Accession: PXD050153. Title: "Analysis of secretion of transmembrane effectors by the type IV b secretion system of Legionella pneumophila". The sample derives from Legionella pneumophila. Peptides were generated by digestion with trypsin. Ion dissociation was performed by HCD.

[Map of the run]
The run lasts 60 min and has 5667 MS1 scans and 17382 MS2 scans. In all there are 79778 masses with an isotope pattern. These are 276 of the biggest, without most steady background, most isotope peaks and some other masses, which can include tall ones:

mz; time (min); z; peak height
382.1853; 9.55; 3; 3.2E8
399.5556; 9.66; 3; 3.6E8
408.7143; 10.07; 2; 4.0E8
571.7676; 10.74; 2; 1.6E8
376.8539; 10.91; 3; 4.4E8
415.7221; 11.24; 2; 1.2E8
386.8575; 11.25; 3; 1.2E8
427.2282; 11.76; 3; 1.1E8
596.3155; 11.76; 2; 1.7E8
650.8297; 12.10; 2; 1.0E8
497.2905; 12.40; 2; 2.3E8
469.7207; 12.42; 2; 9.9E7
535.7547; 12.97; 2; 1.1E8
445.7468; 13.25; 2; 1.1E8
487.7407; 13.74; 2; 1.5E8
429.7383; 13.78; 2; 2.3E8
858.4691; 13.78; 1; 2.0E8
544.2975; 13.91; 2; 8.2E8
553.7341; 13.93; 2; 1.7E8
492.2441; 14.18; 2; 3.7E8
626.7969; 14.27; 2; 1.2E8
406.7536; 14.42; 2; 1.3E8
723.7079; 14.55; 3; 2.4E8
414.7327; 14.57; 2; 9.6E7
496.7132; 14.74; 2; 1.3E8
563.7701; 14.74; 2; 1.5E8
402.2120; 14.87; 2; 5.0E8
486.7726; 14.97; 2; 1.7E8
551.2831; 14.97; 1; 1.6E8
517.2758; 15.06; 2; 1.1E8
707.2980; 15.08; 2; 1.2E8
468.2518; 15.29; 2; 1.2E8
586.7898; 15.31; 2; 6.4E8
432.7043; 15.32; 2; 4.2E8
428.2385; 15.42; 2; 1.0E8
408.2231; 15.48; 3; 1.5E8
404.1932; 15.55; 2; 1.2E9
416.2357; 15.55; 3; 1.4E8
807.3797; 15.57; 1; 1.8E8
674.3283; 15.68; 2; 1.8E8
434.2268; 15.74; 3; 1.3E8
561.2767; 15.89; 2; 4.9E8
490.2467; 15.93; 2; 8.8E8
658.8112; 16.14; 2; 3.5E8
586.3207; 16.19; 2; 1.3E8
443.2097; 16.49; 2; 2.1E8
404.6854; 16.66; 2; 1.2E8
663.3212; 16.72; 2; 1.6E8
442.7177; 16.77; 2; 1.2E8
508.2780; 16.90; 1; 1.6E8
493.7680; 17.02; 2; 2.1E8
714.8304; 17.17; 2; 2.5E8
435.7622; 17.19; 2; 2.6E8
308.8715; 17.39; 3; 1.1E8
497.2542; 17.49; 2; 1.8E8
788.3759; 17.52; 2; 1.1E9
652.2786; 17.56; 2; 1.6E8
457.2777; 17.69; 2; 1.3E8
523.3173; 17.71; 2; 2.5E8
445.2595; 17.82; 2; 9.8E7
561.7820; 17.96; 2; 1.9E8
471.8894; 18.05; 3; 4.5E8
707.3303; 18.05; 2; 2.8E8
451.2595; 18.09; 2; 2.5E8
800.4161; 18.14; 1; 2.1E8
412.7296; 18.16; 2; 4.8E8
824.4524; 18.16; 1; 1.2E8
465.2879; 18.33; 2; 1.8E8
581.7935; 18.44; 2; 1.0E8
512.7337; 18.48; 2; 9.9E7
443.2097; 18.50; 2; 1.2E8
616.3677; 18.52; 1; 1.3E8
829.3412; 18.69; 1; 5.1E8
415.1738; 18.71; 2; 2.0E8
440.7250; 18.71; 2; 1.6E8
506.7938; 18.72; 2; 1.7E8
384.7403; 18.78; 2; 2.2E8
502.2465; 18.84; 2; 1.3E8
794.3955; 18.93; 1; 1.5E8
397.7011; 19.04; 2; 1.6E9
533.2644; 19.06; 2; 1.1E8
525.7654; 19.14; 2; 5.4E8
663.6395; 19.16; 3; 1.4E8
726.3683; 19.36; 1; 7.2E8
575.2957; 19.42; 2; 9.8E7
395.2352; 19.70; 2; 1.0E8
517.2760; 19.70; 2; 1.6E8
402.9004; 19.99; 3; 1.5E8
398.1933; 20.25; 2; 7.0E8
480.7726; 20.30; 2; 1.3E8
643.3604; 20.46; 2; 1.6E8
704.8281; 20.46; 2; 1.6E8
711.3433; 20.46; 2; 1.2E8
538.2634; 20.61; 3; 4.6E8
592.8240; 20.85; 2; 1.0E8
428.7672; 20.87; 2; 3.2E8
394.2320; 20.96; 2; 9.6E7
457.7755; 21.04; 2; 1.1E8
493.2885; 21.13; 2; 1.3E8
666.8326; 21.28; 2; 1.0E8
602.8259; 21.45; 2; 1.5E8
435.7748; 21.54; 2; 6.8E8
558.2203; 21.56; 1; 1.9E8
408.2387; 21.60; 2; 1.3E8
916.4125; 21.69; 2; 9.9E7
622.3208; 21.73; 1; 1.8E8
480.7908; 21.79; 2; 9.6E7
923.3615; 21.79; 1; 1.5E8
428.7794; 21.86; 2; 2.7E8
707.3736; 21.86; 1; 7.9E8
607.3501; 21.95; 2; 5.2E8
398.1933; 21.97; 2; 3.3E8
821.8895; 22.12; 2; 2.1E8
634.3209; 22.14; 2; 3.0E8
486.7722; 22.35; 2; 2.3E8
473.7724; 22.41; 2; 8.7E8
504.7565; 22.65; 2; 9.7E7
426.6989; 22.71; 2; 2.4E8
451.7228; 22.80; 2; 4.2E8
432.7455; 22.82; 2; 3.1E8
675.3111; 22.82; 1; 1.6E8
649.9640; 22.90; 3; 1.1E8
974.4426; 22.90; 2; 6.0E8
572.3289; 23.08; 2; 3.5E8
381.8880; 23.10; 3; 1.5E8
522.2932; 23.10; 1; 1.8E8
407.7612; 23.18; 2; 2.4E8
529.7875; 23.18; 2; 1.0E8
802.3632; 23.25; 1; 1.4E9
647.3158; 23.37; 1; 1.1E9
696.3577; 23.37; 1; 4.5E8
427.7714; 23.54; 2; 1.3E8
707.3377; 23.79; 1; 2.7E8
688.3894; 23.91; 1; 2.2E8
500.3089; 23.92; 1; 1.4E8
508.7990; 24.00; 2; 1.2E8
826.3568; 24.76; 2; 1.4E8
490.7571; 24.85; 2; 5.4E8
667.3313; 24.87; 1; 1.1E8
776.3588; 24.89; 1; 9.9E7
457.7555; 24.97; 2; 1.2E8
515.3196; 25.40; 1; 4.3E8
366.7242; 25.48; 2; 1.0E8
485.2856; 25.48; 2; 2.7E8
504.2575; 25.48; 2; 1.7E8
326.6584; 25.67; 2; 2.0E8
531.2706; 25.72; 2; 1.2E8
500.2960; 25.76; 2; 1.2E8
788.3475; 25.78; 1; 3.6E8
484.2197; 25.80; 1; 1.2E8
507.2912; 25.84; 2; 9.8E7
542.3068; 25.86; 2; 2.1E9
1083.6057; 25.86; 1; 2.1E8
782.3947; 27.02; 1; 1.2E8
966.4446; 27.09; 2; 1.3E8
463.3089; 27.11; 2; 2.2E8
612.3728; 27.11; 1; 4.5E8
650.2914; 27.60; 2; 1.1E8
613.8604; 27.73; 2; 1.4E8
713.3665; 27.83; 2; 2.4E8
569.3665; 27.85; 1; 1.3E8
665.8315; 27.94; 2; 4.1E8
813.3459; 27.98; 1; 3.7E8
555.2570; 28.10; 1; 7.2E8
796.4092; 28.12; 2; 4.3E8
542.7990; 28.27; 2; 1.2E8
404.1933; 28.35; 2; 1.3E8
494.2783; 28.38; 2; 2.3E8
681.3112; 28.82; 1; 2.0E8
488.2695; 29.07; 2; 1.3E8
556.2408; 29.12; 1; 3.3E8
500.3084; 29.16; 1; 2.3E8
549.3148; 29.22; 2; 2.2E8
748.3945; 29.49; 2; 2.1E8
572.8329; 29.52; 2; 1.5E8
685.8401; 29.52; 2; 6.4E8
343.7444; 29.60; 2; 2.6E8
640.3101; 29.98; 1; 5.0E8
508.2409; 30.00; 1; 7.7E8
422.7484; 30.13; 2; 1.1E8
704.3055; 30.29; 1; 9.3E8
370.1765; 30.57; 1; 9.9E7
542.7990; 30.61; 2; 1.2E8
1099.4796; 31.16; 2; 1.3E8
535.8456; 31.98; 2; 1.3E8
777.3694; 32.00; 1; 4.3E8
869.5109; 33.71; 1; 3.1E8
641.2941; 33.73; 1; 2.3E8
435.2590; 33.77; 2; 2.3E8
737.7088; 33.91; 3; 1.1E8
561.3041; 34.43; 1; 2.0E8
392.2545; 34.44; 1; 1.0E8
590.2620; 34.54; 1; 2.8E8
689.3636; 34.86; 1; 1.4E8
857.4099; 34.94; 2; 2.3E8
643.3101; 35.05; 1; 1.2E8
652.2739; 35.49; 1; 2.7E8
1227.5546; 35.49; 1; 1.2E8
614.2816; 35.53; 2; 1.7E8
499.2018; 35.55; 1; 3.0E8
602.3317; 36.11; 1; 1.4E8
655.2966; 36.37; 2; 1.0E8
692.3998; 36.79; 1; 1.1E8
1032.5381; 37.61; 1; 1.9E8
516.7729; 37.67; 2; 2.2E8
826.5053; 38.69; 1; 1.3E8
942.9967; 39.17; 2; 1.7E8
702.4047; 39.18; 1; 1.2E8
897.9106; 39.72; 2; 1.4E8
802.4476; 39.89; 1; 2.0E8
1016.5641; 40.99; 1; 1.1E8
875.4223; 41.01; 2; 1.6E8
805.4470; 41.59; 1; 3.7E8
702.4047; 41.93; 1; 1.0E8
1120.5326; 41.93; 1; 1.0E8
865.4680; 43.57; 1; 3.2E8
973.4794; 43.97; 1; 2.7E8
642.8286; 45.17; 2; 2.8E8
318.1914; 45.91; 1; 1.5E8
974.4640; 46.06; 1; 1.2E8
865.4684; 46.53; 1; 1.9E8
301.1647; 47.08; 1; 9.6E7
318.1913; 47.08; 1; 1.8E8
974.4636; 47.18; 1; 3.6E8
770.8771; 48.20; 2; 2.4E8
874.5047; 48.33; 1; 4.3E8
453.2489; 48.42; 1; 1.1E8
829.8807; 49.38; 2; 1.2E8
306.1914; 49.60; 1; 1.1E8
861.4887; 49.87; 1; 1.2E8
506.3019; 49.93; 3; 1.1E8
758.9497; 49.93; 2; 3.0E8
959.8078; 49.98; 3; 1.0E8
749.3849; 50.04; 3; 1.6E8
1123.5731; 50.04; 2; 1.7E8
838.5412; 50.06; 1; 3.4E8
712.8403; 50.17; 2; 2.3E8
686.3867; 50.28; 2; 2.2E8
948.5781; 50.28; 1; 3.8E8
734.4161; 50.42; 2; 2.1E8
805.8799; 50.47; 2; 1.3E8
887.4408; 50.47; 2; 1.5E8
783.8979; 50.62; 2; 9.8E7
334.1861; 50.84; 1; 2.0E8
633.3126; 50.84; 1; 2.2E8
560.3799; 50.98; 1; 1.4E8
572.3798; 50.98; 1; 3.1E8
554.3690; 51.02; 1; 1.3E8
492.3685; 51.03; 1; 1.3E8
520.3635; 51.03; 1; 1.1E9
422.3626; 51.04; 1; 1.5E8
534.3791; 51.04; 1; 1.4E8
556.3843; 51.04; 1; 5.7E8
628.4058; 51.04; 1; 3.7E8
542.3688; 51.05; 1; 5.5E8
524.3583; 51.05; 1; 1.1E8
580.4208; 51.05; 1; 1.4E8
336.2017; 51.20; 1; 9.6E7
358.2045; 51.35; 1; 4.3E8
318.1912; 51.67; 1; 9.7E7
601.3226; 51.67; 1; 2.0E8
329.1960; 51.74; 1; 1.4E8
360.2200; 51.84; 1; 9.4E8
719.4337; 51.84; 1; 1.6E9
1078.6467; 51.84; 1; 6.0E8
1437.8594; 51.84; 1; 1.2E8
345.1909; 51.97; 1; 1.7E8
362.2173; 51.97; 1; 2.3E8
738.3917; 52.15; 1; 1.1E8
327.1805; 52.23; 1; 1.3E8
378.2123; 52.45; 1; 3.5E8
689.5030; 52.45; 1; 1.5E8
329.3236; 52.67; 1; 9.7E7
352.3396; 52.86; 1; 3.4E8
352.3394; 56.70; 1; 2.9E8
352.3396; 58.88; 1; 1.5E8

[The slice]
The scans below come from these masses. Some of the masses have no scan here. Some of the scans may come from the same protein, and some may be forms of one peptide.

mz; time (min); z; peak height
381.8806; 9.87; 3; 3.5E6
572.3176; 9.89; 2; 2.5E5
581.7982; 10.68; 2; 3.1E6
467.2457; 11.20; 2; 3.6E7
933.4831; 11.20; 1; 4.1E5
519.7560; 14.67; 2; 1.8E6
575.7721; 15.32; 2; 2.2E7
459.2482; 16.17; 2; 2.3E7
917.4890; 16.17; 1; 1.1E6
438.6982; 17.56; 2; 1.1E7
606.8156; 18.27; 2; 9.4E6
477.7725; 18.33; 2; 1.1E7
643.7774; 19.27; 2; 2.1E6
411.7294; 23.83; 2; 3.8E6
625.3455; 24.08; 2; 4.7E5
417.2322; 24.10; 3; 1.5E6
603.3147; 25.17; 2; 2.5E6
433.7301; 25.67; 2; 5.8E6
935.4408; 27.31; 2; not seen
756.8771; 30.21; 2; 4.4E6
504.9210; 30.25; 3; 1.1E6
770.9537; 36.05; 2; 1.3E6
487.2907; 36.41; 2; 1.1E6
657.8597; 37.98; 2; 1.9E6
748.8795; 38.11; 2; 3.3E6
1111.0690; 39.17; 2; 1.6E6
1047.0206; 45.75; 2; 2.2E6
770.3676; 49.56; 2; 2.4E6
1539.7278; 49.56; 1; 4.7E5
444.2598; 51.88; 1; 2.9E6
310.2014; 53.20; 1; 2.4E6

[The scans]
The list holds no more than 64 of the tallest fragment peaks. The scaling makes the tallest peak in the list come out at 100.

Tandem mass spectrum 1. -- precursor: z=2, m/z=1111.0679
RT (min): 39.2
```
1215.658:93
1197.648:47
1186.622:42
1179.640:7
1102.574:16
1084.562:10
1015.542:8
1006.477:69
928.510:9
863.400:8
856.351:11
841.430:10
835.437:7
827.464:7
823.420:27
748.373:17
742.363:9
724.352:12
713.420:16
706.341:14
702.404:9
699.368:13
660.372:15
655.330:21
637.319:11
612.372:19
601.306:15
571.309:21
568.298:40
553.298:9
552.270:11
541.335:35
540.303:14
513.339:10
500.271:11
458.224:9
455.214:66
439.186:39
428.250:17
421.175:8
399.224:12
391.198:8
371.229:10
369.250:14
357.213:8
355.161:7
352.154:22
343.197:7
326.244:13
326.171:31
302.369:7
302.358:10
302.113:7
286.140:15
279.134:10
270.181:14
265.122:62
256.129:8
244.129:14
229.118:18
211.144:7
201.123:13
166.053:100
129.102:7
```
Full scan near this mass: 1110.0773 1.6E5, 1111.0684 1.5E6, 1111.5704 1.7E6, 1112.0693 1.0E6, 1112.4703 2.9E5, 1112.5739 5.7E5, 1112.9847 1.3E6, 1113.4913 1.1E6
Top candidate: KDAIIATNTSSIPLDEISSVM[+15.9949]
Confidence: 99%
Assigned peaks: 166.053 = y1; 265.122 = y2; 352.154 = y3; 439.186 = y4; 552.270 = y5; 1006.477 = y9; 244.129 = b2; 428.250 = b4; 541.335 = b5; 612.372 = b6; 713.420 = b7; 827.464 = b8; 928.510 = b9; 1015.542 = b10; 1102.574 = b11; 1215.658 = b12; 835.437 = b16^2+; 201.123 = y2-64; 421.175 = y4-18; 1084.562 = b11-18; 1197.648 = b12-18; 513.339 = a5; 211.144 = int IP; 229.118 = int LD; 326.171 = int PLD; 369.250 = int AIIA; 455.214 = int PLDE; 568.298 = int PLDEI; 655.330 = int PLDEIS

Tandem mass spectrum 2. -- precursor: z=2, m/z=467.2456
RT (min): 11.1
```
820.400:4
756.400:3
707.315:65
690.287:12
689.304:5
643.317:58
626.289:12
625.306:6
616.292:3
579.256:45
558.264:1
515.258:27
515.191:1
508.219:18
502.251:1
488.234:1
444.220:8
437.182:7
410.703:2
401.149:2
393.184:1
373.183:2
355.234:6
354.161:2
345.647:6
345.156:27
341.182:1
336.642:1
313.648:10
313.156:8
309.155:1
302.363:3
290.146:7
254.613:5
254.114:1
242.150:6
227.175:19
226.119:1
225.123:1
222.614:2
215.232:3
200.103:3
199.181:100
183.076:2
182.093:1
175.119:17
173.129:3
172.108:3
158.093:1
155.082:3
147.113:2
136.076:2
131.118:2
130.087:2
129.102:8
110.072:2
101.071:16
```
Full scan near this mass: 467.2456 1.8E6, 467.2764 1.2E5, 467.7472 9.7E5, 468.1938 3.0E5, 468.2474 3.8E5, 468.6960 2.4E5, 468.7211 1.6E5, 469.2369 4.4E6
Top candidate: LIQAAM[+15.9949]DR
Confidence: 99%
Assigned peaks: 175.119 = y1; 290.146 = y2; 437.182 = y3; 508.219 = y4; 254.613 = y4^2+; 579.256 = y5; 707.315 = y6; 354.161 = y6^2+; 820.400 = y7; 410.703 = y7^2+; 227.175 = b2; 355.234 = b3; 158.093 = y1-17; 373.183 = y3-64; 444.220 = y4-64; 222.614 = y4-64^2+; 515.258 = y5-64; 643.317 = y6-64; 689.304 = y6-18; 690.287 = y6-17; 345.156 = y6-18^2+; 345.647 = y6-17^2+; 756.400 = y7-64; 199.181 = a2; 172.108 = int QA-28; 200.103 = int QA; 242.150 = int IQ; 101.071 = Q immonium

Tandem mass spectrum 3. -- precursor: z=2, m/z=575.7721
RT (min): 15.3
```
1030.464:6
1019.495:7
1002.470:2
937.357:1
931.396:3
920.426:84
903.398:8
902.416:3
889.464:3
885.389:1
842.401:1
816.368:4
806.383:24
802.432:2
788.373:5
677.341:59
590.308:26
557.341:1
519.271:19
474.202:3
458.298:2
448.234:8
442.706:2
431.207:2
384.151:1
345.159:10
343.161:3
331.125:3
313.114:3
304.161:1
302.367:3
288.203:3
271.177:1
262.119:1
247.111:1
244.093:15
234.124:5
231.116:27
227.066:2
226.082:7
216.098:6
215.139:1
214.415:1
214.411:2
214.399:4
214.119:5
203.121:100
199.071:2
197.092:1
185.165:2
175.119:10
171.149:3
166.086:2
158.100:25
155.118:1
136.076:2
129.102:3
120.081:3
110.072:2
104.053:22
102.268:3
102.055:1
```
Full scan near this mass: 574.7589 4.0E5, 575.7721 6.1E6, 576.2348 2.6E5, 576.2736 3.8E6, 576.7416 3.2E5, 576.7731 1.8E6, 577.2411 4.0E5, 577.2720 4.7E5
Top candidate: MVNESAAC[+57.0215]IR
Confidence: 99%
Assigned peaks: 175.119 = y1; 288.203 = y2; 448.234 = y3; 519.271 = y4; 590.308 = y5; 677.341 = y6; 806.383 = y7; 920.426 = y8; 1019.495 = y9; 231.116 = b2; 345.159 = b3; 474.202 = b4; 271.177 = y2-17; 431.207 = y3-17; 788.373 = y7-18; 902.416 = y8-18; 903.398 = y8-17; 1002.470 = y9-17; 203.121 = a2; 214.119 = int VN; 216.098 = int NE-28; 226.082 = int NE-18; 244.093 = int NE; 313.114 = int NES-18; 331.125 = int NES; 343.161 = int VNE; 102.055 = E immonium; 104.053 = M immonium

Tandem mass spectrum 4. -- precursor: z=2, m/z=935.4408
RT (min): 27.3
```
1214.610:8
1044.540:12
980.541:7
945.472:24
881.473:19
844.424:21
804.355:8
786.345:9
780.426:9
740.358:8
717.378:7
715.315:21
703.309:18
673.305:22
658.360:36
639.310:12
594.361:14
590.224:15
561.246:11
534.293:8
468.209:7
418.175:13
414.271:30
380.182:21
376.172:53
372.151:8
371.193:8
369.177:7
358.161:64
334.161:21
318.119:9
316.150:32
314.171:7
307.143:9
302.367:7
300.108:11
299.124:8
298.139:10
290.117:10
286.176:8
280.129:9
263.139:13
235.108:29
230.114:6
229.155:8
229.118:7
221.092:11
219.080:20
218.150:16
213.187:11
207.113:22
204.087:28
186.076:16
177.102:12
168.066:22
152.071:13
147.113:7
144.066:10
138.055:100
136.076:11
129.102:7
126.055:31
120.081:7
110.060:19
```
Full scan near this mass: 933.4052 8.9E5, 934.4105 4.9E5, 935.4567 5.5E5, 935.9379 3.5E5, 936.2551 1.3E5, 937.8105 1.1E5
Top candidate: SFIDESM[+15.9949]VTGEPM[+15.9949]PVAK
Confidence: 90%
Assigned peaks: 147.113 = y1; 218.150 = y2; 414.271 = y4; 658.360 = y6; 844.424 = y8; 945.472 = y9; 1044.540 = y10; 235.108 = b2; 129.102 = y1-18; 594.361 = y6-64; 780.426 = y8-64; 881.473 = y9-64; 980.541 = y10-64; 1214.610 = y12-64; 207.113 = a2; 120.081 = F immonium

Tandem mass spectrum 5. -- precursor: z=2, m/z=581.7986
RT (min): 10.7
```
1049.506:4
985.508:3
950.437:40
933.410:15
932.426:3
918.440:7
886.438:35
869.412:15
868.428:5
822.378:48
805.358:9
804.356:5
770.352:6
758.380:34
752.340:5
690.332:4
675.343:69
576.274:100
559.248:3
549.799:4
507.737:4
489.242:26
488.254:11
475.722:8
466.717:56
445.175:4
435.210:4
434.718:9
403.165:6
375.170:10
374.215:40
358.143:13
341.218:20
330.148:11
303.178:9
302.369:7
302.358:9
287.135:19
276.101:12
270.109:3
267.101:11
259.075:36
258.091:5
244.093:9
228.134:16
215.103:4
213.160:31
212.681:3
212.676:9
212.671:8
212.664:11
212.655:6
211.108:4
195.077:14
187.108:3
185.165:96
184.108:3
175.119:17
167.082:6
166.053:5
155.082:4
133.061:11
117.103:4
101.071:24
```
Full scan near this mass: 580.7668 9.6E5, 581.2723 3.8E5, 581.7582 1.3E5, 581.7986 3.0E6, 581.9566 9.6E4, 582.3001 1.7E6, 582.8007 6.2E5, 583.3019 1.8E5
Top candidate: IVQM[+15.9949]VSDAQR
Confidence: 99%
Assigned peaks: 175.119 = y1; 303.178 = y2; 374.215 = y3; 489.242 = y4; 576.274 = y5; 675.343 = y6; 822.378 = y7; 950.437 = y8; 475.722 = y8^2+; 1049.506 = y9; 213.160 = b2; 341.218 = b3; 488.254 = b4; 559.248 = y5-17; 758.380 = y7-64; 805.358 = y7-17; 886.438 = y8-64; 932.426 = y8-18; 933.410 = y8-17; 466.717 = y8-18^2+; 985.508 = y9-64; 185.165 = a2; 549.799 = prec-64^2+; 187.108 = int VS; 228.134 = int VQ; 276.101 = int QM[+15.9949]; 375.170 = int VQM[+15.9949]; 101.071 = Q immonium

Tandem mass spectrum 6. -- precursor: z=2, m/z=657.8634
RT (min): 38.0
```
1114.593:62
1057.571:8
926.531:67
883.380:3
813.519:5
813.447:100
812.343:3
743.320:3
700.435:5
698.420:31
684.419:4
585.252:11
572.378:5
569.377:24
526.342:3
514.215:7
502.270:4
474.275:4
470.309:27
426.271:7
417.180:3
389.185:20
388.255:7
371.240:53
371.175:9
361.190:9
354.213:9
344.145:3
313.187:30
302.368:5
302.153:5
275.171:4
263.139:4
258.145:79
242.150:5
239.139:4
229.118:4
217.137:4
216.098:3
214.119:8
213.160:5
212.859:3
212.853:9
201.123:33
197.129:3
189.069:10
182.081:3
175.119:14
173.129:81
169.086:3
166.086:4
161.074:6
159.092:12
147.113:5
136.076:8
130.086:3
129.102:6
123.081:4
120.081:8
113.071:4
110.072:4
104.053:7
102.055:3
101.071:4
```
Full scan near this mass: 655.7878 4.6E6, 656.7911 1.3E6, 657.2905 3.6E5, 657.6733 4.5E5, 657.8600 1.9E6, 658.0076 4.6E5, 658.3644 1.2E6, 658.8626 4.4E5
Top candidate: SLGMIDEVVPVR
Confidence: 90%
Assigned peaks: 175.119 = y1; 371.240 = y3; 470.309 = y4; 569.377 = y5; 698.420 = y6; 813.447 = y7; 926.531 = y8; 1057.571 = y9; 1114.593 = y10; 201.123 = b2; 258.145 = b3; 389.185 = b4; 502.270 = b5; 354.213 = y3-17; 371.175 = b4-18; 173.129 = a2; 361.190 = a4; 474.275 = a5; 161.074 = int GM-28; 189.069 = int GM; 197.129 = int VP; 229.118 = int ID; 302.153 = int LGM; 344.145 = int DEV; 417.180 = int GMID; 102.055 = E immonium; 104.053 = M immonium

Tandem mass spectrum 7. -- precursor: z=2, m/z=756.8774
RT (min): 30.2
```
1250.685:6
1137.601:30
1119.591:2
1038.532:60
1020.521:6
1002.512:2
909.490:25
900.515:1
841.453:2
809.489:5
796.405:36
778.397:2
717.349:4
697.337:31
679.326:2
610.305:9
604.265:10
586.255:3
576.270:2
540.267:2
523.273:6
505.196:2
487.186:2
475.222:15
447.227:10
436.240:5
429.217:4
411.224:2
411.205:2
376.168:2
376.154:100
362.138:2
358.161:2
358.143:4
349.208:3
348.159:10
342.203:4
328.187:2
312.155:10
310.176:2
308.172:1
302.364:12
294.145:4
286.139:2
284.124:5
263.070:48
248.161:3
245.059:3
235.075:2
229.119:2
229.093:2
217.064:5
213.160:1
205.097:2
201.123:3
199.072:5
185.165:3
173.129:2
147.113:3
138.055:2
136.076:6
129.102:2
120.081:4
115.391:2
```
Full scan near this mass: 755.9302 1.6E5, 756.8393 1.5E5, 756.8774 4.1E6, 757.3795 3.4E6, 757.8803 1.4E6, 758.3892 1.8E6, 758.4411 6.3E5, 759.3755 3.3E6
Top candidate: M[+15.9949]DLVEIVSSSSTTK
Confidence: 99%
Assigned peaks: 147.113 = y1; 248.161 = y2; 349.208 = y3; 436.240 = y4; 523.273 = y5; 610.305 = y6; 697.337 = y7; 796.405 = y8; 909.490 = y9; 1038.532 = y10; 1137.601 = y11; 1250.685 = y12; 263.070 = b2; 376.154 = b3; 475.222 = b4; 604.265 = b5; 717.349 = b6; 129.102 = y1-18; 679.326 = y7-18; 778.397 = y8-18; 1020.521 = y10-18; 1119.591 = y11-18; 199.072 = b2-64; 245.059 = b2-18; 312.155 = b3-64; 358.143 = b3-18; 411.224 = b4-64; 540.267 = b5-64; 586.255 = b5-18; 235.075 = a2; 348.159 = a3; 447.227 = a4; 576.270 = a5; 185.165 = int LV-28; 201.123 = int DL-28; 213.160 = int LV; 229.119 = int DL; 328.187 = int DLV; 342.203 = int LVE

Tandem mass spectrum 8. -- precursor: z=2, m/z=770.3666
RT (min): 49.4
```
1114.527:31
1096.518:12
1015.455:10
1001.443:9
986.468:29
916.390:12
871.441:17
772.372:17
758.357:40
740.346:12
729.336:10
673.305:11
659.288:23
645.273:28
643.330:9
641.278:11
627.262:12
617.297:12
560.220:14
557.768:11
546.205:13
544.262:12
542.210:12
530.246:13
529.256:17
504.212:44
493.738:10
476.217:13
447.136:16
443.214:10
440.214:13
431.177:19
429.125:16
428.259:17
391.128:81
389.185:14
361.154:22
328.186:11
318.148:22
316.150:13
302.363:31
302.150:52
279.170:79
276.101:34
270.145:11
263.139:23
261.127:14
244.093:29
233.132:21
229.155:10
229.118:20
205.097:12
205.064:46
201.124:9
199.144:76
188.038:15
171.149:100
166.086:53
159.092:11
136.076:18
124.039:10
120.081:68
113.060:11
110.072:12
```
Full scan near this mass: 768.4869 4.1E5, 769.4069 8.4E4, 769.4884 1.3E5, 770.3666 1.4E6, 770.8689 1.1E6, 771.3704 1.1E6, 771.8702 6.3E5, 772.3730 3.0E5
Top candidate: VVEDSDLLDAGM[+15.9949]IF
Confidence: 99%
Assigned peaks: 166.086 = y1; 279.170 = y2; 199.144 = b2; 328.186 = b3; 443.214 = b4; 530.246 = b5; 645.273 = b6; 758.357 = b7; 871.441 = b8; 986.468 = b9; 1114.527 = b11; 627.262 = b6-18; 740.346 = b7-18; 1096.518 = b11-18; 171.149 = a2; 244.093 = int DAG; 276.101 = int AGM[+15.9949]; 316.150 = int SDL; 318.148 = int GM[+15.9949]I; 389.185 = int AGM[+15.9949]I; 391.128 = int DAGM[+15.9949]; 431.177 = int VEDS; 447.136 = int EDSD; 120.081 = F immonium

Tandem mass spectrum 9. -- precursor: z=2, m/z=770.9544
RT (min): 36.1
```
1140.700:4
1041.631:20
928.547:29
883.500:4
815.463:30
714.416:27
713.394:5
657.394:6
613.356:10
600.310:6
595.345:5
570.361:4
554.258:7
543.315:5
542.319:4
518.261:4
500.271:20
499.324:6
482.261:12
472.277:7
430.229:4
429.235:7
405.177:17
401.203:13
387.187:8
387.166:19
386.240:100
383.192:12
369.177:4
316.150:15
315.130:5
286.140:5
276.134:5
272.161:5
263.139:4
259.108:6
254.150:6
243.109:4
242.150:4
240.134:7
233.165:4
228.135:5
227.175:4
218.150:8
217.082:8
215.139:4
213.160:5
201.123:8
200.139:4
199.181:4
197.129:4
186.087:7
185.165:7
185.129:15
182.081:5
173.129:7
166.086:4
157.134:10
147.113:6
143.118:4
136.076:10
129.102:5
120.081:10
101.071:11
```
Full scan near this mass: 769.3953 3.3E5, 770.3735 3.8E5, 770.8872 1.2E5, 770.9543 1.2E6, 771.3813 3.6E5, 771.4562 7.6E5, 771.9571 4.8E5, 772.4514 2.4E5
Top candidate: ALSQ[+0.9840]VILTGSAIPAAK
Confidence: 99%
Assigned peaks: 147.113 = y1; 218.150 = y2; 386.240 = y4; 499.324 = y5; 570.361 = y6; 657.394 = y7; 714.416 = y8; 815.463 = y9; 928.547 = y10; 1041.631 = y11; 1140.700 = y12; 185.129 = b2; 272.161 = b3; 401.203 = b4; 500.271 = b5; 613.356 = b6; 129.102 = y1-18; 200.139 = y2-18; 201.123 = y2-17; 254.150 = b3-18; 383.192 = b4-18; 482.261 = b5-18; 595.345 = b6-18; 157.134 = a2; 472.277 = a5; 185.165 = int VI-28; 197.129 = int LT-18; 199.181 = int IL-28; 213.160 = int VI; 215.139 = int LT; 217.082 = int SQ[+0.9840]; 227.175 = int IL; 240.134 = int PAA; 316.150 = int SQ[+0.9840]V; 429.235 = int LSQ[+0.9840]V

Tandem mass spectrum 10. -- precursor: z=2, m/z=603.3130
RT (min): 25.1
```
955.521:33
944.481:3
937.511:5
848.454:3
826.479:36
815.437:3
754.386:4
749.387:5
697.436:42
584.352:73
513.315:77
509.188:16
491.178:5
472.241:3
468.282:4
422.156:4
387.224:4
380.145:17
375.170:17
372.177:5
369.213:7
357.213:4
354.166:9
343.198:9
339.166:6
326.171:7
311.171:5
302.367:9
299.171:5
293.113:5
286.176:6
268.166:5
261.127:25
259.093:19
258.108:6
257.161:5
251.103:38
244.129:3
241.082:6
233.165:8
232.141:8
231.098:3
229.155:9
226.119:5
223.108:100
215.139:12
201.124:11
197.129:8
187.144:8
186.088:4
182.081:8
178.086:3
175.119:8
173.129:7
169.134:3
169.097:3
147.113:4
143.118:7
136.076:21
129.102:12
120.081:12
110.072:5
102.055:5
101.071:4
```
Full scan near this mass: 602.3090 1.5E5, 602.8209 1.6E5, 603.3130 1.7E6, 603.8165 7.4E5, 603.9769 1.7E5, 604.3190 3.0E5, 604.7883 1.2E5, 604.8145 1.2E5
Top candidate: SYEQ[+0.9840]IAPAIGR
Confidence: 99%
Assigned peaks: 175.119 = y1; 232.141 = y2; 513.315 = y5; 257.161 = y5^2+; 584.352 = y6; 697.436 = y7; 826.479 = y8; 955.521 = y9; 251.103 = b2; 380.145 = b3; 509.188 = b4; 937.511 = y9-18; 491.178 = b4-18; 223.108 = a2; 169.097 = int AP; 231.098 = int EQ[+0.9840]-28; 241.082 = int EQ[+0.9840]-18; 259.093 = int EQ[+0.9840]; 293.113 = int YE; 354.166 = int EQ[+0.9840]I-18; 372.177 = int EQ[+0.9840]I; 422.156 = int YEQ[+0.9840]; 102.055 = E immonium; 136.076 = Y immonium

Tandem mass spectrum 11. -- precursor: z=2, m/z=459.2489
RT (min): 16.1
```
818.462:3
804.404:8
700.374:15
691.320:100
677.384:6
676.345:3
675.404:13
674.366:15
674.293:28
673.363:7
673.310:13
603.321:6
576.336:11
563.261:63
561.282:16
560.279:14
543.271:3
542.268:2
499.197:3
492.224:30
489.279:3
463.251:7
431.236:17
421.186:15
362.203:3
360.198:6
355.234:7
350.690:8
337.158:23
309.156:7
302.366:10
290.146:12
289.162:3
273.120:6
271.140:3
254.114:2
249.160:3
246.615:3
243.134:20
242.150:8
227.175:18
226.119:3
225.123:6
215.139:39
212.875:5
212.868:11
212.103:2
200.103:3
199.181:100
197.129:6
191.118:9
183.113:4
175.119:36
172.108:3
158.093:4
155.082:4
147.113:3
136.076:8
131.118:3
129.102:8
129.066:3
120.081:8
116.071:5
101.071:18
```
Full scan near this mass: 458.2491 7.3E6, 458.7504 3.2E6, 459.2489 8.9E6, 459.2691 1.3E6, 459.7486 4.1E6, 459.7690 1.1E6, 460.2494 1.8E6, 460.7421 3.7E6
Relative to scan 2, the neutral mass is about 15.99 Da lighter. Shared peaks include that scan's b2, b3, y1 and y2. Moved by the same mass, divided by the ion's charge: scan 2's y3 to 421.186, y4 to 492.224, y4^2+ to 246.615, y5 to 563.261, y6 to 691.320.
Top candidate: LIQAAMDR
Confidence: 99%
Assigned peaks: 175.119 = y1; 290.146 = y2; 421.186 = y3; 492.224 = y4; 246.615 = y4^2+; 563.261 = y5; 691.320 = y6; 804.404 = y7; 227.175 = b2; 355.234 = b3; 158.093 = y1-17; 273.120 = y2-17; 673.310 = y6-18; 674.293 = y6-17; 337.158 = y6-18^2+; 199.181 = a2; 172.108 = int QA-28; 200.103 = int QA; 242.150 = int IQ; 271.140 = int QAA; 101.071 = Q immonium

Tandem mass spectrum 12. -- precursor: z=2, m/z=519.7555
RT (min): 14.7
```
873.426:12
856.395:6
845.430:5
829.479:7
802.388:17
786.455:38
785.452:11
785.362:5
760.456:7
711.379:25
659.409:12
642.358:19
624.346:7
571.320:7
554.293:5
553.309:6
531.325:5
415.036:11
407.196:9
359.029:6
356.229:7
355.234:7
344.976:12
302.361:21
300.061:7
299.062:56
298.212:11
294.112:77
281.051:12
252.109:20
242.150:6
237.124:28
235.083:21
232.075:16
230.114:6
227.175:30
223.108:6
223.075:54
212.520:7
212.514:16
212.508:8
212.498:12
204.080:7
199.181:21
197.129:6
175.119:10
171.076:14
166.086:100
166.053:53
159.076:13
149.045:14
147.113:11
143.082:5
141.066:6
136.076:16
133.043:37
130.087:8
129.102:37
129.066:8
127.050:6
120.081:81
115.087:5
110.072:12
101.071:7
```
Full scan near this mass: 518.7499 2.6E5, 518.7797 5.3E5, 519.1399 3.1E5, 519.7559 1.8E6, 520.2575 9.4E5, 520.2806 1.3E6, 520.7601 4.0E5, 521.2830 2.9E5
Top candidate: KVQQSAC[+57.0215]AF
Confidence: 99%
Assigned peaks: 166.086 = y1; 237.124 = y2; 356.229 = b3; 571.320 = b5; 642.358 = b6; 802.388 = b7; 873.426 = b8; 553.309 = b5-18; 554.293 = b5-17; 624.346 = b6-18; 785.362 = b7-17; 856.395 = b8-17; 845.430 = a8; 101.071 = Q immonium; 120.081 = F immonium; 133.043 = C(cam) immonium

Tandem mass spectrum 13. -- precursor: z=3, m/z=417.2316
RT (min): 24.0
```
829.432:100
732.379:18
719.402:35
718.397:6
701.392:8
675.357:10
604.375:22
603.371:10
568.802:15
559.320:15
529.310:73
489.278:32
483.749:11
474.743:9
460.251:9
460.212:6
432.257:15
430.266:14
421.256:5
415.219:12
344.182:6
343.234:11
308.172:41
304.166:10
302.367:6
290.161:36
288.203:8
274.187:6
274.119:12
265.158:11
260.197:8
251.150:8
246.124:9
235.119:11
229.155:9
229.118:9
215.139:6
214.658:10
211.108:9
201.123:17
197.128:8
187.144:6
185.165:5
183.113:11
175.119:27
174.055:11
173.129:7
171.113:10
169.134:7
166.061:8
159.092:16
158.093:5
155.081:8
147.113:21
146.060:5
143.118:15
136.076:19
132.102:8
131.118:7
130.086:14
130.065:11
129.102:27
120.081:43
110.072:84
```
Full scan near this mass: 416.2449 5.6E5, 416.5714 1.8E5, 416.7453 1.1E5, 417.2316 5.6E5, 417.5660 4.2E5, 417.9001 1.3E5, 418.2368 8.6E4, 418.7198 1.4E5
Top candidate: LGIHPGWGGTVR
Confidence: 99%
Assigned peaks: 175.119 = y1; 274.187 = y2; 432.257 = y4; 489.278 = y5; 675.357 = y6; 732.379 = y7; 829.432 = y8; 415.219 = y8^2+; 483.749 = y9^2+; 568.802 = y11^2+; 171.113 = b2; 421.256 = b4; 158.093 = y1-17; 474.743 = y9-18^2+; 143.118 = a2; 308.172 = int GIH; 110.072 = H immonium; 159.092 = W immonium

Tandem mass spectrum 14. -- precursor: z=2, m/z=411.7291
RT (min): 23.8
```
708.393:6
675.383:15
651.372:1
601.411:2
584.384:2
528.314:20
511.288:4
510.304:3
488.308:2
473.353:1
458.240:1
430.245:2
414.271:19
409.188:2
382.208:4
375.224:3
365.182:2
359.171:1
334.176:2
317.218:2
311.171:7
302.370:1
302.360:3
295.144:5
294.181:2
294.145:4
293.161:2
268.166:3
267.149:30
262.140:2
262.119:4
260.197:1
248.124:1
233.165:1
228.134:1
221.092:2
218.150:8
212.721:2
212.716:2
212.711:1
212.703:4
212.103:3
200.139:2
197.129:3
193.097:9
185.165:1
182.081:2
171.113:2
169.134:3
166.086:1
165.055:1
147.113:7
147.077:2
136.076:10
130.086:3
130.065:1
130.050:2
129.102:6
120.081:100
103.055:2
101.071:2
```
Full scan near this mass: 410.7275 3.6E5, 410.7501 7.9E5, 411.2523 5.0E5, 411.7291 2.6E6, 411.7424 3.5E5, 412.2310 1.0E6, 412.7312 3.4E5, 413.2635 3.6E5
Top candidate: FFNPVAK
Confidence: 99%
Assigned peaks: 147.113 = y1; 218.150 = y2; 317.218 = y3; 414.271 = y4; 528.314 = y5; 675.383 = y6; 295.144 = b2; 409.188 = b3; 129.102 = y1-18; 130.086 = y1-17; 200.139 = y2-18; 511.288 = y5-17; 267.149 = a2; 169.134 = int PV-28; 171.113 = int VA; 197.129 = int PV; 212.103 = int NP; 262.119 = int FN; 268.166 = int PVA; 311.171 = int NPV; 359.171 = int FNP; 382.208 = int NPVA; 458.240 = int FNPV; 120.081 = F immonium

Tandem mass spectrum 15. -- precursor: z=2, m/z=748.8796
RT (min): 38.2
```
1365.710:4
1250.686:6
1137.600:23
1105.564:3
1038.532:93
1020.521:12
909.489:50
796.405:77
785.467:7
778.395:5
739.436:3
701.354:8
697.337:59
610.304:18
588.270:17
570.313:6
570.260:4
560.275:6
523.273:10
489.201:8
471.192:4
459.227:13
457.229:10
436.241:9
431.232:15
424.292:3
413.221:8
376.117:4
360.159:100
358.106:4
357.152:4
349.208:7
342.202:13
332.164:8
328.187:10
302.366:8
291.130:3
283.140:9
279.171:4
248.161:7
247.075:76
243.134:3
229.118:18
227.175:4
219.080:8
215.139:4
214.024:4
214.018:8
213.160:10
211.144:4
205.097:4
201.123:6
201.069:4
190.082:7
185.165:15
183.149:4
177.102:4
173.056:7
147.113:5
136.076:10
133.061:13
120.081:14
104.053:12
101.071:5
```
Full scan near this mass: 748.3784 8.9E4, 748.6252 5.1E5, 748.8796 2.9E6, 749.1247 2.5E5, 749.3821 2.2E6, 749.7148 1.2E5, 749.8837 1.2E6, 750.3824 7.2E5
Against scan 7, this peptide measures about 16.00 Da lighter. The peaks in common include that scan's y5, y6, y7, y8, y9, y10, y11 and y12. Moved by the same mass: scan 7's b2 to 247.075, b3 to 360.159, b4 to 459.227, b5 to 588.270, b6 to 701.354.
Top candidate: MDLVEIVSSSSTTK
Confidence: 99%
Assigned peaks: 147.113 = y1; 248.161 = y2; 349.208 = y3; 436.241 = y4; 523.273 = y5; 610.304 = y6; 697.337 = y7; 796.405 = y8; 909.489 = y9; 1038.532 = y10; 1137.600 = y11; 1250.686 = y12; 1365.710 = y13; 247.075 = b2; 360.159 = b3; 459.227 = b4; 588.270 = b5; 701.354 = b6; 778.395 = y8-18; 1020.521 = y10-18; 570.260 = b5-18; 219.080 = a2; 332.164 = a3; 431.232 = a4; 560.275 = a5; 185.165 = int LV-28; 201.123 = int DL-28; 213.160 = int LV; 215.139 = int EI-28; 229.118 = int DL; 243.134 = int EI; 328.187 = int DLV; 342.202 = int LVE; 457.229 = int DLVE; 104.053 = M immonium

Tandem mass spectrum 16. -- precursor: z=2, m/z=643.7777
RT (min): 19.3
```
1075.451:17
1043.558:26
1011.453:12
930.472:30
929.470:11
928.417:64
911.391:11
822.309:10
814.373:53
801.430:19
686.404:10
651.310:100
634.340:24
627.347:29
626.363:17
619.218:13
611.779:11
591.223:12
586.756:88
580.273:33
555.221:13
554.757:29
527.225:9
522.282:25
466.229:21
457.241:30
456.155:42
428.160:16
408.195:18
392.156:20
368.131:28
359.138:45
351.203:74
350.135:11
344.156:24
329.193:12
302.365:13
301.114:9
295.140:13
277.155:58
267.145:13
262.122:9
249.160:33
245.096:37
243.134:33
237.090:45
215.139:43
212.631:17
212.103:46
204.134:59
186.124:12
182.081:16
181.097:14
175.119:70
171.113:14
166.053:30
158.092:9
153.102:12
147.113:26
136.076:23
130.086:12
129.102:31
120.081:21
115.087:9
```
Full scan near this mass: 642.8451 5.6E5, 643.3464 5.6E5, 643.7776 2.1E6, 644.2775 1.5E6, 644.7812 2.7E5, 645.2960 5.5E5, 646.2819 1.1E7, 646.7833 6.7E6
Top candidate: GGPM[+15.9949]NYANDFGK
Confidence: 99%
Assigned peaks: 147.113 = y1; 204.134 = y2; 351.203 = y3; 466.229 = y4; 580.273 = y5; 651.310 = y6; 814.373 = y7; 928.417 = y8; 1075.451 = y9; 586.756 = y10^2+; 212.103 = b3; 359.138 = b4; 129.102 = y1-18; 130.086 = y1-17; 186.124 = y2-18; 911.391 = y8-17; 1011.453 = y9-64; 554.757 = y10-64^2+; 295.140 = b4-64; 456.155 = b5-17; 619.218 = b6-17; 611.779 = prec-64^2+; 245.096 = int PM[+15.9949]; 301.114 = int AND; 120.081 = F immonium; 136.076 = Y immonium

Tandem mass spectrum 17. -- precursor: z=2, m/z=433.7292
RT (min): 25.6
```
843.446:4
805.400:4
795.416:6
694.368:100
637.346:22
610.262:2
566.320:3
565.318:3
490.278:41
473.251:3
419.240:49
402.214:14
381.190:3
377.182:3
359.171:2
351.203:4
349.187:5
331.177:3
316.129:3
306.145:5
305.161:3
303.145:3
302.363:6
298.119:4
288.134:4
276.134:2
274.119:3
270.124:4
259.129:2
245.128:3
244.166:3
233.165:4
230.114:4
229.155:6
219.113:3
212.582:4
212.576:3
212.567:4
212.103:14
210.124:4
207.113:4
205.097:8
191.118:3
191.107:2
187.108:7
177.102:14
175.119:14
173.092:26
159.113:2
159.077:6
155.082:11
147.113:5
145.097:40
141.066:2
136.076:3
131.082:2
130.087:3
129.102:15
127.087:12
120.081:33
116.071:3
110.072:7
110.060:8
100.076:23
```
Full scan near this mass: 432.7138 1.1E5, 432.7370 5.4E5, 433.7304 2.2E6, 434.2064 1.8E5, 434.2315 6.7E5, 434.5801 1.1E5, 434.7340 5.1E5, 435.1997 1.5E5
Top candidate: ATGFAPFR
Confidence: 99%
Assigned peaks: 175.119 = y1; 419.240 = y3; 490.278 = y4; 637.346 = y5; 694.368 = y6; 795.416 = y7; 173.092 = b2; 230.114 = b3; 377.182 = b4; 305.161 = y2-17; 402.214 = y3-17; 473.251 = y4-17; 155.082 = b2-18; 212.103 = b3-18; 359.171 = b4-18; 145.097 = a2; 349.187 = a4; 131.082 = int TG-28; 141.066 = int TG-18; 159.077 = int TG; 177.102 = int GF-28; 191.118 = int FA-28; 205.097 = int GF; 219.113 = int FA; 245.128 = int PF; 276.134 = int GFA; 288.134 = int TGF-18; 306.145 = int TGF; 120.081 = F immonium

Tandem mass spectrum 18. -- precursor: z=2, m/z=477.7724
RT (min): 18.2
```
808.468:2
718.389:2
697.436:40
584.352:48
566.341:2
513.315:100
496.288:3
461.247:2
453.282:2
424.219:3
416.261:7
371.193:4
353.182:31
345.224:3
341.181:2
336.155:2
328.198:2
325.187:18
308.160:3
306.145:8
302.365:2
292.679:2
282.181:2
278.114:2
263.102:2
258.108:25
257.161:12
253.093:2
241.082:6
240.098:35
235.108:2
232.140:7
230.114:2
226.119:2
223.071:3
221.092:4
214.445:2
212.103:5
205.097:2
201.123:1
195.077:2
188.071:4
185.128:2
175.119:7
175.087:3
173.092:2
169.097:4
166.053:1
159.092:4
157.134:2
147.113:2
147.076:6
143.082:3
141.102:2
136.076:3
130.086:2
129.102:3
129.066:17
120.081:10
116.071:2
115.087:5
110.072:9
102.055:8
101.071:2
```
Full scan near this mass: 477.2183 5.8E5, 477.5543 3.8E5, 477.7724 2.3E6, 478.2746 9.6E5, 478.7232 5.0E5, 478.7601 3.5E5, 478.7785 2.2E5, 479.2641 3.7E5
Compared with scan 10, the neutral mass is about 251.08 Da lighter. Shared peaks include that scan's y1, y2, y5, y5^2+, y6 and y7. Moved by the same mass: scan 10's b4 to 258.108 (b2 here).
Top candidate: EQIAPAIGR
Confidence: 99%
Assigned peaks: 175.119 = y1; 232.140 = y2; 345.224 = y3; 416.261 = y4; 513.315 = y5; 257.161 = y5^2+; 584.352 = y6; 292.679 = y6^2+; 697.436 = y7; 258.108 = b2; 371.193 = b3; 328.198 = y3-17; 496.288 = y5-17; 808.468 = y8-17; 240.098 = b2-18; 241.082 = b2-17; 353.182 = b3-18; 424.219 = b4-18; 102.055 = a1; 230.114 = a2; 141.102 = int AP-28; 157.134 = int IA-28; 169.097 = int AP; 185.128 = int IA; 282.181 = int IAP; 101.071 = Q immonium

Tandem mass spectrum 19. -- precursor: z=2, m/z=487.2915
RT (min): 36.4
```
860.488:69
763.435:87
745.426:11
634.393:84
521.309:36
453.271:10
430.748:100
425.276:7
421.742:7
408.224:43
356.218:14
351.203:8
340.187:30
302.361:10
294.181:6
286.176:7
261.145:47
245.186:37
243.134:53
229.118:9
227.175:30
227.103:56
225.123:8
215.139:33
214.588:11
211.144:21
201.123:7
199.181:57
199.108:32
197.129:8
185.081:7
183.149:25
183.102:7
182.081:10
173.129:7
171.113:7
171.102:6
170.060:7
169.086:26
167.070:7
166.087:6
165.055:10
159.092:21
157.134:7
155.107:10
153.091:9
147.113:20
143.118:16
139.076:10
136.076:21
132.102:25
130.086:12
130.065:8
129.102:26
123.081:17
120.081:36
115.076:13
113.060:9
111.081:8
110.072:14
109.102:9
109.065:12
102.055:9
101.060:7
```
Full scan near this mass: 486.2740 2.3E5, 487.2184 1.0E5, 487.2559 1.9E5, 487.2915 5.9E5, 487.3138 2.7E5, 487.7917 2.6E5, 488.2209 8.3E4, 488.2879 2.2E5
Top candidate: LPQ[+0.9840]LIGGFK
Confidence: 99%
Assigned peaks: 147.113 = y1; 294.181 = y2; 351.203 = y3; 408.224 = y4; 521.309 = y5; 634.393 = y6; 763.435 = y7; 860.488 = y8; 430.748 = y8^2+; 211.144 = b2; 340.187 = b3; 453.271 = b4; 129.102 = y1-18; 130.086 = y1-17; 183.149 = a2; 425.276 = a4; 143.118 = int IG-28; 171.113 = int IG; 199.108 = int PQ[+0.9840]-28; 199.181 = int LI-28; 215.139 = int Q[+0.9840]L-28; 227.103 = int PQ[+0.9840]; 227.175 = int LI; 243.134 = int Q[+0.9840]L; 356.218 = int Q[+0.9840]LI; 120.081 = F immonium

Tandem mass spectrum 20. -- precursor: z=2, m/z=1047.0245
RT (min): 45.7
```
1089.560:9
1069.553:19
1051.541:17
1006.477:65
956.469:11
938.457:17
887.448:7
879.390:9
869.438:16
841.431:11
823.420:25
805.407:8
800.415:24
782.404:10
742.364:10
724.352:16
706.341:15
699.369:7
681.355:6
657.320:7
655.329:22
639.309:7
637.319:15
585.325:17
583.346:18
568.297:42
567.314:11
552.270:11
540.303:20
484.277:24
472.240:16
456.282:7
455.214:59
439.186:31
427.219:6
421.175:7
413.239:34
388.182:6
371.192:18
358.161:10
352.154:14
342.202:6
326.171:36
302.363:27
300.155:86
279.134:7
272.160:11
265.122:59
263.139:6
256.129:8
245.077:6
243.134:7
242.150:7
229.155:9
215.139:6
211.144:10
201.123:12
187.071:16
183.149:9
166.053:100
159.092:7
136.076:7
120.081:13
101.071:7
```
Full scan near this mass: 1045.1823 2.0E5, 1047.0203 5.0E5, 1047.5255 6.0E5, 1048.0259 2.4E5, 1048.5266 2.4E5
Against scan 1, the neutral mass is about 128.09 Da lighter. Recurring here: that scan's y1, y2, y3, y4, y5 and y9. Moved by the same mass: that scan's b4 to 300.155 (b3 here), b5 to 413.239 (b4 here), b6 to 484.277 (b5 here), b7 to 585.325 (b6 here), b8 to 699.369 (b7 here).
Top candidate: DAIIATNTSSIPLDEISSVM[+15.9949]
Confidence: 99%
Assigned peaks: 166.053 = y1; 265.122 = y2; 352.154 = y3; 439.186 = y4; 552.270 = y5; 1006.477 = y9; 187.071 = b2; 300.155 = b3; 413.239 = b4; 484.277 = b5; 585.325 = b6; 699.369 = b7; 800.415 = b8; 887.448 = b9; 201.123 = y2-64; 421.175 = y4-18; 567.314 = b6-18; 681.355 = b7-18; 782.404 = b8-18; 869.438 = b9-18; 956.469 = b10-18; 1069.553 = b11-18; 272.160 = a3; 456.282 = a5; 183.149 = int IP-28; 211.144 = int IP; 215.139 = int EI-28; 243.134 = int EI; 245.077 = int DE; 326.171 = int PLD; 358.161 = int LDE; 388.182 = int ATNT; 455.214 = int PLDE; 568.297 = int PLDEI; 655.329 = int PLDEIS

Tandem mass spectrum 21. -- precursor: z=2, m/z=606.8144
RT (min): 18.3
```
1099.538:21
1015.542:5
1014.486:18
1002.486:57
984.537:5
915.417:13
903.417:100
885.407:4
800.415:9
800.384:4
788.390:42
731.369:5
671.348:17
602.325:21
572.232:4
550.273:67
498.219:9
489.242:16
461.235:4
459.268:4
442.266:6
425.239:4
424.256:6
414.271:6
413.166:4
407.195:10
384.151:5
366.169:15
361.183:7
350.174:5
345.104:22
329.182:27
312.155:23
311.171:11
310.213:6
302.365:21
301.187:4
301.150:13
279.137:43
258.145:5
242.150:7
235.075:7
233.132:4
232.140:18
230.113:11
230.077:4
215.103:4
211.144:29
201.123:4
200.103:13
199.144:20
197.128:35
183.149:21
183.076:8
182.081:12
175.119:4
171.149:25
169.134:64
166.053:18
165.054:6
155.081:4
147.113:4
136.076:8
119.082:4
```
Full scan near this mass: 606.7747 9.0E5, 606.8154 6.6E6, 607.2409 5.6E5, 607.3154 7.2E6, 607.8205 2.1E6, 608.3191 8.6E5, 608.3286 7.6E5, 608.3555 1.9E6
Top candidate: IPVDGEIQEGR
Confidence: 99%
Assigned peaks: 175.119 = y1; 232.140 = y2; 361.183 = y3; 489.242 = y4; 602.325 = y5; 731.369 = y6; 788.390 = y7; 903.417 = y8; 1002.486 = y9; 1099.538 = y10; 550.273 = y10^2+; 211.144 = b2; 310.213 = b3; 425.239 = b4; 885.407 = y8-18; 183.149 = a2; 169.134 = int PV-28; 197.128 = int PV; 215.103 = int VD; 242.150 = int IQ; 312.155 = int PVD; 498.219 = int PVDGE

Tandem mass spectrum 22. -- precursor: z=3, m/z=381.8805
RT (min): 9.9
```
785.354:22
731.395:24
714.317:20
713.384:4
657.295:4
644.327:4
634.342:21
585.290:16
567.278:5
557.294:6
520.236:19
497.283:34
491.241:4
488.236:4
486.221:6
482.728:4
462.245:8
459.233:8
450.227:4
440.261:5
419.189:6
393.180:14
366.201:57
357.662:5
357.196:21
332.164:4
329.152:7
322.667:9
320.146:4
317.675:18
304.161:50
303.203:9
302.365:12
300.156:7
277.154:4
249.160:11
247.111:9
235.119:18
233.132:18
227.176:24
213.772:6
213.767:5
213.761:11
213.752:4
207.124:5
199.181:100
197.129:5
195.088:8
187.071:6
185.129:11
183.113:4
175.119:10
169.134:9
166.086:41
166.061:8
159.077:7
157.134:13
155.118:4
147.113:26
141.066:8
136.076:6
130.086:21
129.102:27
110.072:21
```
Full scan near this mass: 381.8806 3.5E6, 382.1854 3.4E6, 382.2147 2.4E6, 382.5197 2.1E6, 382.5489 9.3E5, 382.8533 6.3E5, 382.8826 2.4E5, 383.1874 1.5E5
Top candidate: LIADPHGHGVK
Confidence: 99%
Assigned peaks: 147.113 = y1; 303.203 = y3; 440.261 = y4; 497.283 = y5; 634.342 = y6; 317.675 = y6^2+; 731.395 = y7; 366.201 = y7^2+; 459.233 = y9^2+; 227.176 = b2; 129.102 = y1-18; 130.086 = y1-17; 450.227 = y9-18^2+; 199.181 = a2; 157.134 = int IA-28; 159.077 = int AD-28; 185.129 = int IA; 187.071 = int AD; 195.088 = int HG; 207.124 = int PH-28; 235.119 = int PH; 300.156 = int IAD; 486.221 = int PHGHG; 585.290 = int PHGHGV; 110.072 = H immonium
Probable co-eluting peptide: VM[+15.9949]IAGHTDER, 3+, precursor 382.19. Ions: 175.119 = y1; 247.111 = b2; 304.161 = y2; 419.189 = y3; 520.236 = y4; 657.295 = y5; 714.317 = y6; 785.354 = y7

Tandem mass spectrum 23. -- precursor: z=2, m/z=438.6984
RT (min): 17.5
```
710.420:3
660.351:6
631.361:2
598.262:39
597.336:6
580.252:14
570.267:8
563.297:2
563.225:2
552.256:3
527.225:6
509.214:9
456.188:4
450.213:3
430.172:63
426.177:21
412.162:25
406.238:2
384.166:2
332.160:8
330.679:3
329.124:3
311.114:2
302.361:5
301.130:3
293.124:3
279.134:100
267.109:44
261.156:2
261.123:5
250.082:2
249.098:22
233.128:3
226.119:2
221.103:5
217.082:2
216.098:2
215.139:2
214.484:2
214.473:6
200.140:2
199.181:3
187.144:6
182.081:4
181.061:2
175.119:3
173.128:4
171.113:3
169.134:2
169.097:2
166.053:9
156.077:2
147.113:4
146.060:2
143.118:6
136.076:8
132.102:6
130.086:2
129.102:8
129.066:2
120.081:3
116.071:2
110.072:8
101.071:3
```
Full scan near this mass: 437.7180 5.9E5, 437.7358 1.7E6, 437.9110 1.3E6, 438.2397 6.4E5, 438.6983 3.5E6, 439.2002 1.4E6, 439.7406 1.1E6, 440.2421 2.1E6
Top candidate: EHYPAPY
Confidence: 98%
Assigned peaks: 182.081 = y1; 279.134 = y2; 267.109 = b2; 430.172 = b3; 527.225 = b4; 598.262 = b5; 261.123 = y2-18; 332.160 = y3-18; 249.098 = b2-18; 412.162 = b3-18; 509.214 = b4-18; 580.252 = b5-18; 570.267 = a5; 169.097 = int PA; 301.130 = int HY; 110.072 = H immonium; 136.076 = Y immonium

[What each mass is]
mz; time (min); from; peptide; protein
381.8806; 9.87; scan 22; LIADPHGHGVK; enoyl-CoA hydratase (A0AAN5PHH2)
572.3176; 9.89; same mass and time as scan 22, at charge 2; LIADPHGHGVK; enoyl-CoA hydratase (A0AAN5PHH2)
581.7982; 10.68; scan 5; IVQM[+15.9949]VSDAQR; Copper-translocating P-type ATPase (A0AAN5PH97)
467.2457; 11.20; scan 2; LIQAAM[+15.9949]DR; enoyl-CoA hydratase (A0AAN5PHH2)
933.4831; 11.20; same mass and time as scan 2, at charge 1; LIQAAM[+15.9949]DR; enoyl-CoA hydratase (A0AAN5PHH2)
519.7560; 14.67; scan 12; KVQQSAC[+57.0215]AF; enoyl-CoA hydratase (A0AAN5PHH2)
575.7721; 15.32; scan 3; MVNESAAC[+57.0215]IR; enoyl-CoA hydratase (A0AAN5PHH2)
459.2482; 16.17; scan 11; LIQAAMDR; enoyl-CoA hydratase (A0AAN5PHH2)
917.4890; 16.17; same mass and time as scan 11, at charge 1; LIQAAMDR; enoyl-CoA hydratase (A0AAN5PHH2)
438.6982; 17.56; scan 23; EHYPAPY; enoyl-CoA hydratase (A0AAN5PHH2)
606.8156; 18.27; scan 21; IPVDGEIQEGR; Copper-translocating P-type ATPase (A0AAN5PH97)
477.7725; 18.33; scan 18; EQIAPAIGR; enoyl-CoA hydratase (A0AAN5PHH2)
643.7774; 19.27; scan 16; GGPM[+15.9949]NYANDFGK; enoyl-CoA hydratase (A0AAN5PHH2)
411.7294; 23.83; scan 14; FFNPVAK; enoyl-CoA hydratase (A0AAN5PHH2)
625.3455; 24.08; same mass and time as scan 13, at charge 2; LGIHPGWGGTVR; enoyl-CoA hydratase (A0AAN5PHH2)
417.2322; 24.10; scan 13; LGIHPGWGGTVR; enoyl-CoA hydratase (A0AAN5PHH2)
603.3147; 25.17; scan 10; SYEQ[+0.9840]IAPAIGR; enoyl-CoA hydratase (A0AAN5PHH2)
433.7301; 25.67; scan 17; ATGFAPFR; enoyl-CoA hydratase (A0AAN5PHH2)
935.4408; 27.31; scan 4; SFIDESM[+15.9949]VTGEPM[+15.9949]PVAK; Copper-translocating P-type ATPase (A0AAN5PH97)
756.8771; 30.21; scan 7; M[+15.9949]DLVEIVSSSSTTK; enoyl-CoA hydratase (A0AAN5PHH2)
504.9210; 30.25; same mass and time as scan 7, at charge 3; M[+15.9949]DLVEIVSSSSTTK; enoyl-CoA hydratase (A0AAN5PHH2)
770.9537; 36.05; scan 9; ALSQ[+0.9840]VILTGSAIPAAK; enoyl-CoA hydratase (A0AAN5PHH2)
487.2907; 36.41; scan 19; LPQ[+0.9840]LIGGFK; enoyl-CoA hydratase (A0AAN5PHH2)
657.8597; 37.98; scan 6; SLGMIDEVVPVR; enoyl-CoA hydratase (A0AAN5PHH2)
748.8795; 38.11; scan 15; MDLVEIVSSSSTTK; enoyl-CoA hydratase (A0AAN5PHH2)
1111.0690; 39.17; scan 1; KDAIIATNTSSIPLDEISSVM[+15.9949]; enoyl-CoA hydratase (A0AAN5PHH2)
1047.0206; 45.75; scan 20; DAIIATNTSSIPLDEISSVM[+15.9949]; enoyl-CoA hydratase (A0AAN5PHH2)
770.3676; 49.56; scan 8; VVEDSDLLDAGM[+15.9949]IF; enoyl-CoA hydratase (A0AAN5PHH2)
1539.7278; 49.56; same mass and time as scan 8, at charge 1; VVEDSDLLDAGM[+15.9949]IF; enoyl-CoA hydratase (A0AAN5PHH2)
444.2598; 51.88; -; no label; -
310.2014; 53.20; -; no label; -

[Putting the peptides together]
- Scans 1, 2, 3, 6, 7, 8, 9, 10, 11, 12, 13, 14, 15, 16, 17, 18, 19, 20, 22 and 23: 18 peptides of enoyl-CoA hydratase (JBJ86_02880, A0AAN5PHH2). These scans cover residues 143-179, 182-193, 243-249, 339-349, 363-381, 410-430, 441-470, 603-612 and 615-648 of its 672 residues.
- Scans 4, 5 and 21: 3 peptides of Copper-translocating P-type ATPase (JBJ86_02735, A0AAN5PH97). These scans cover residues 256-283 and 316-325 of its 735 residues.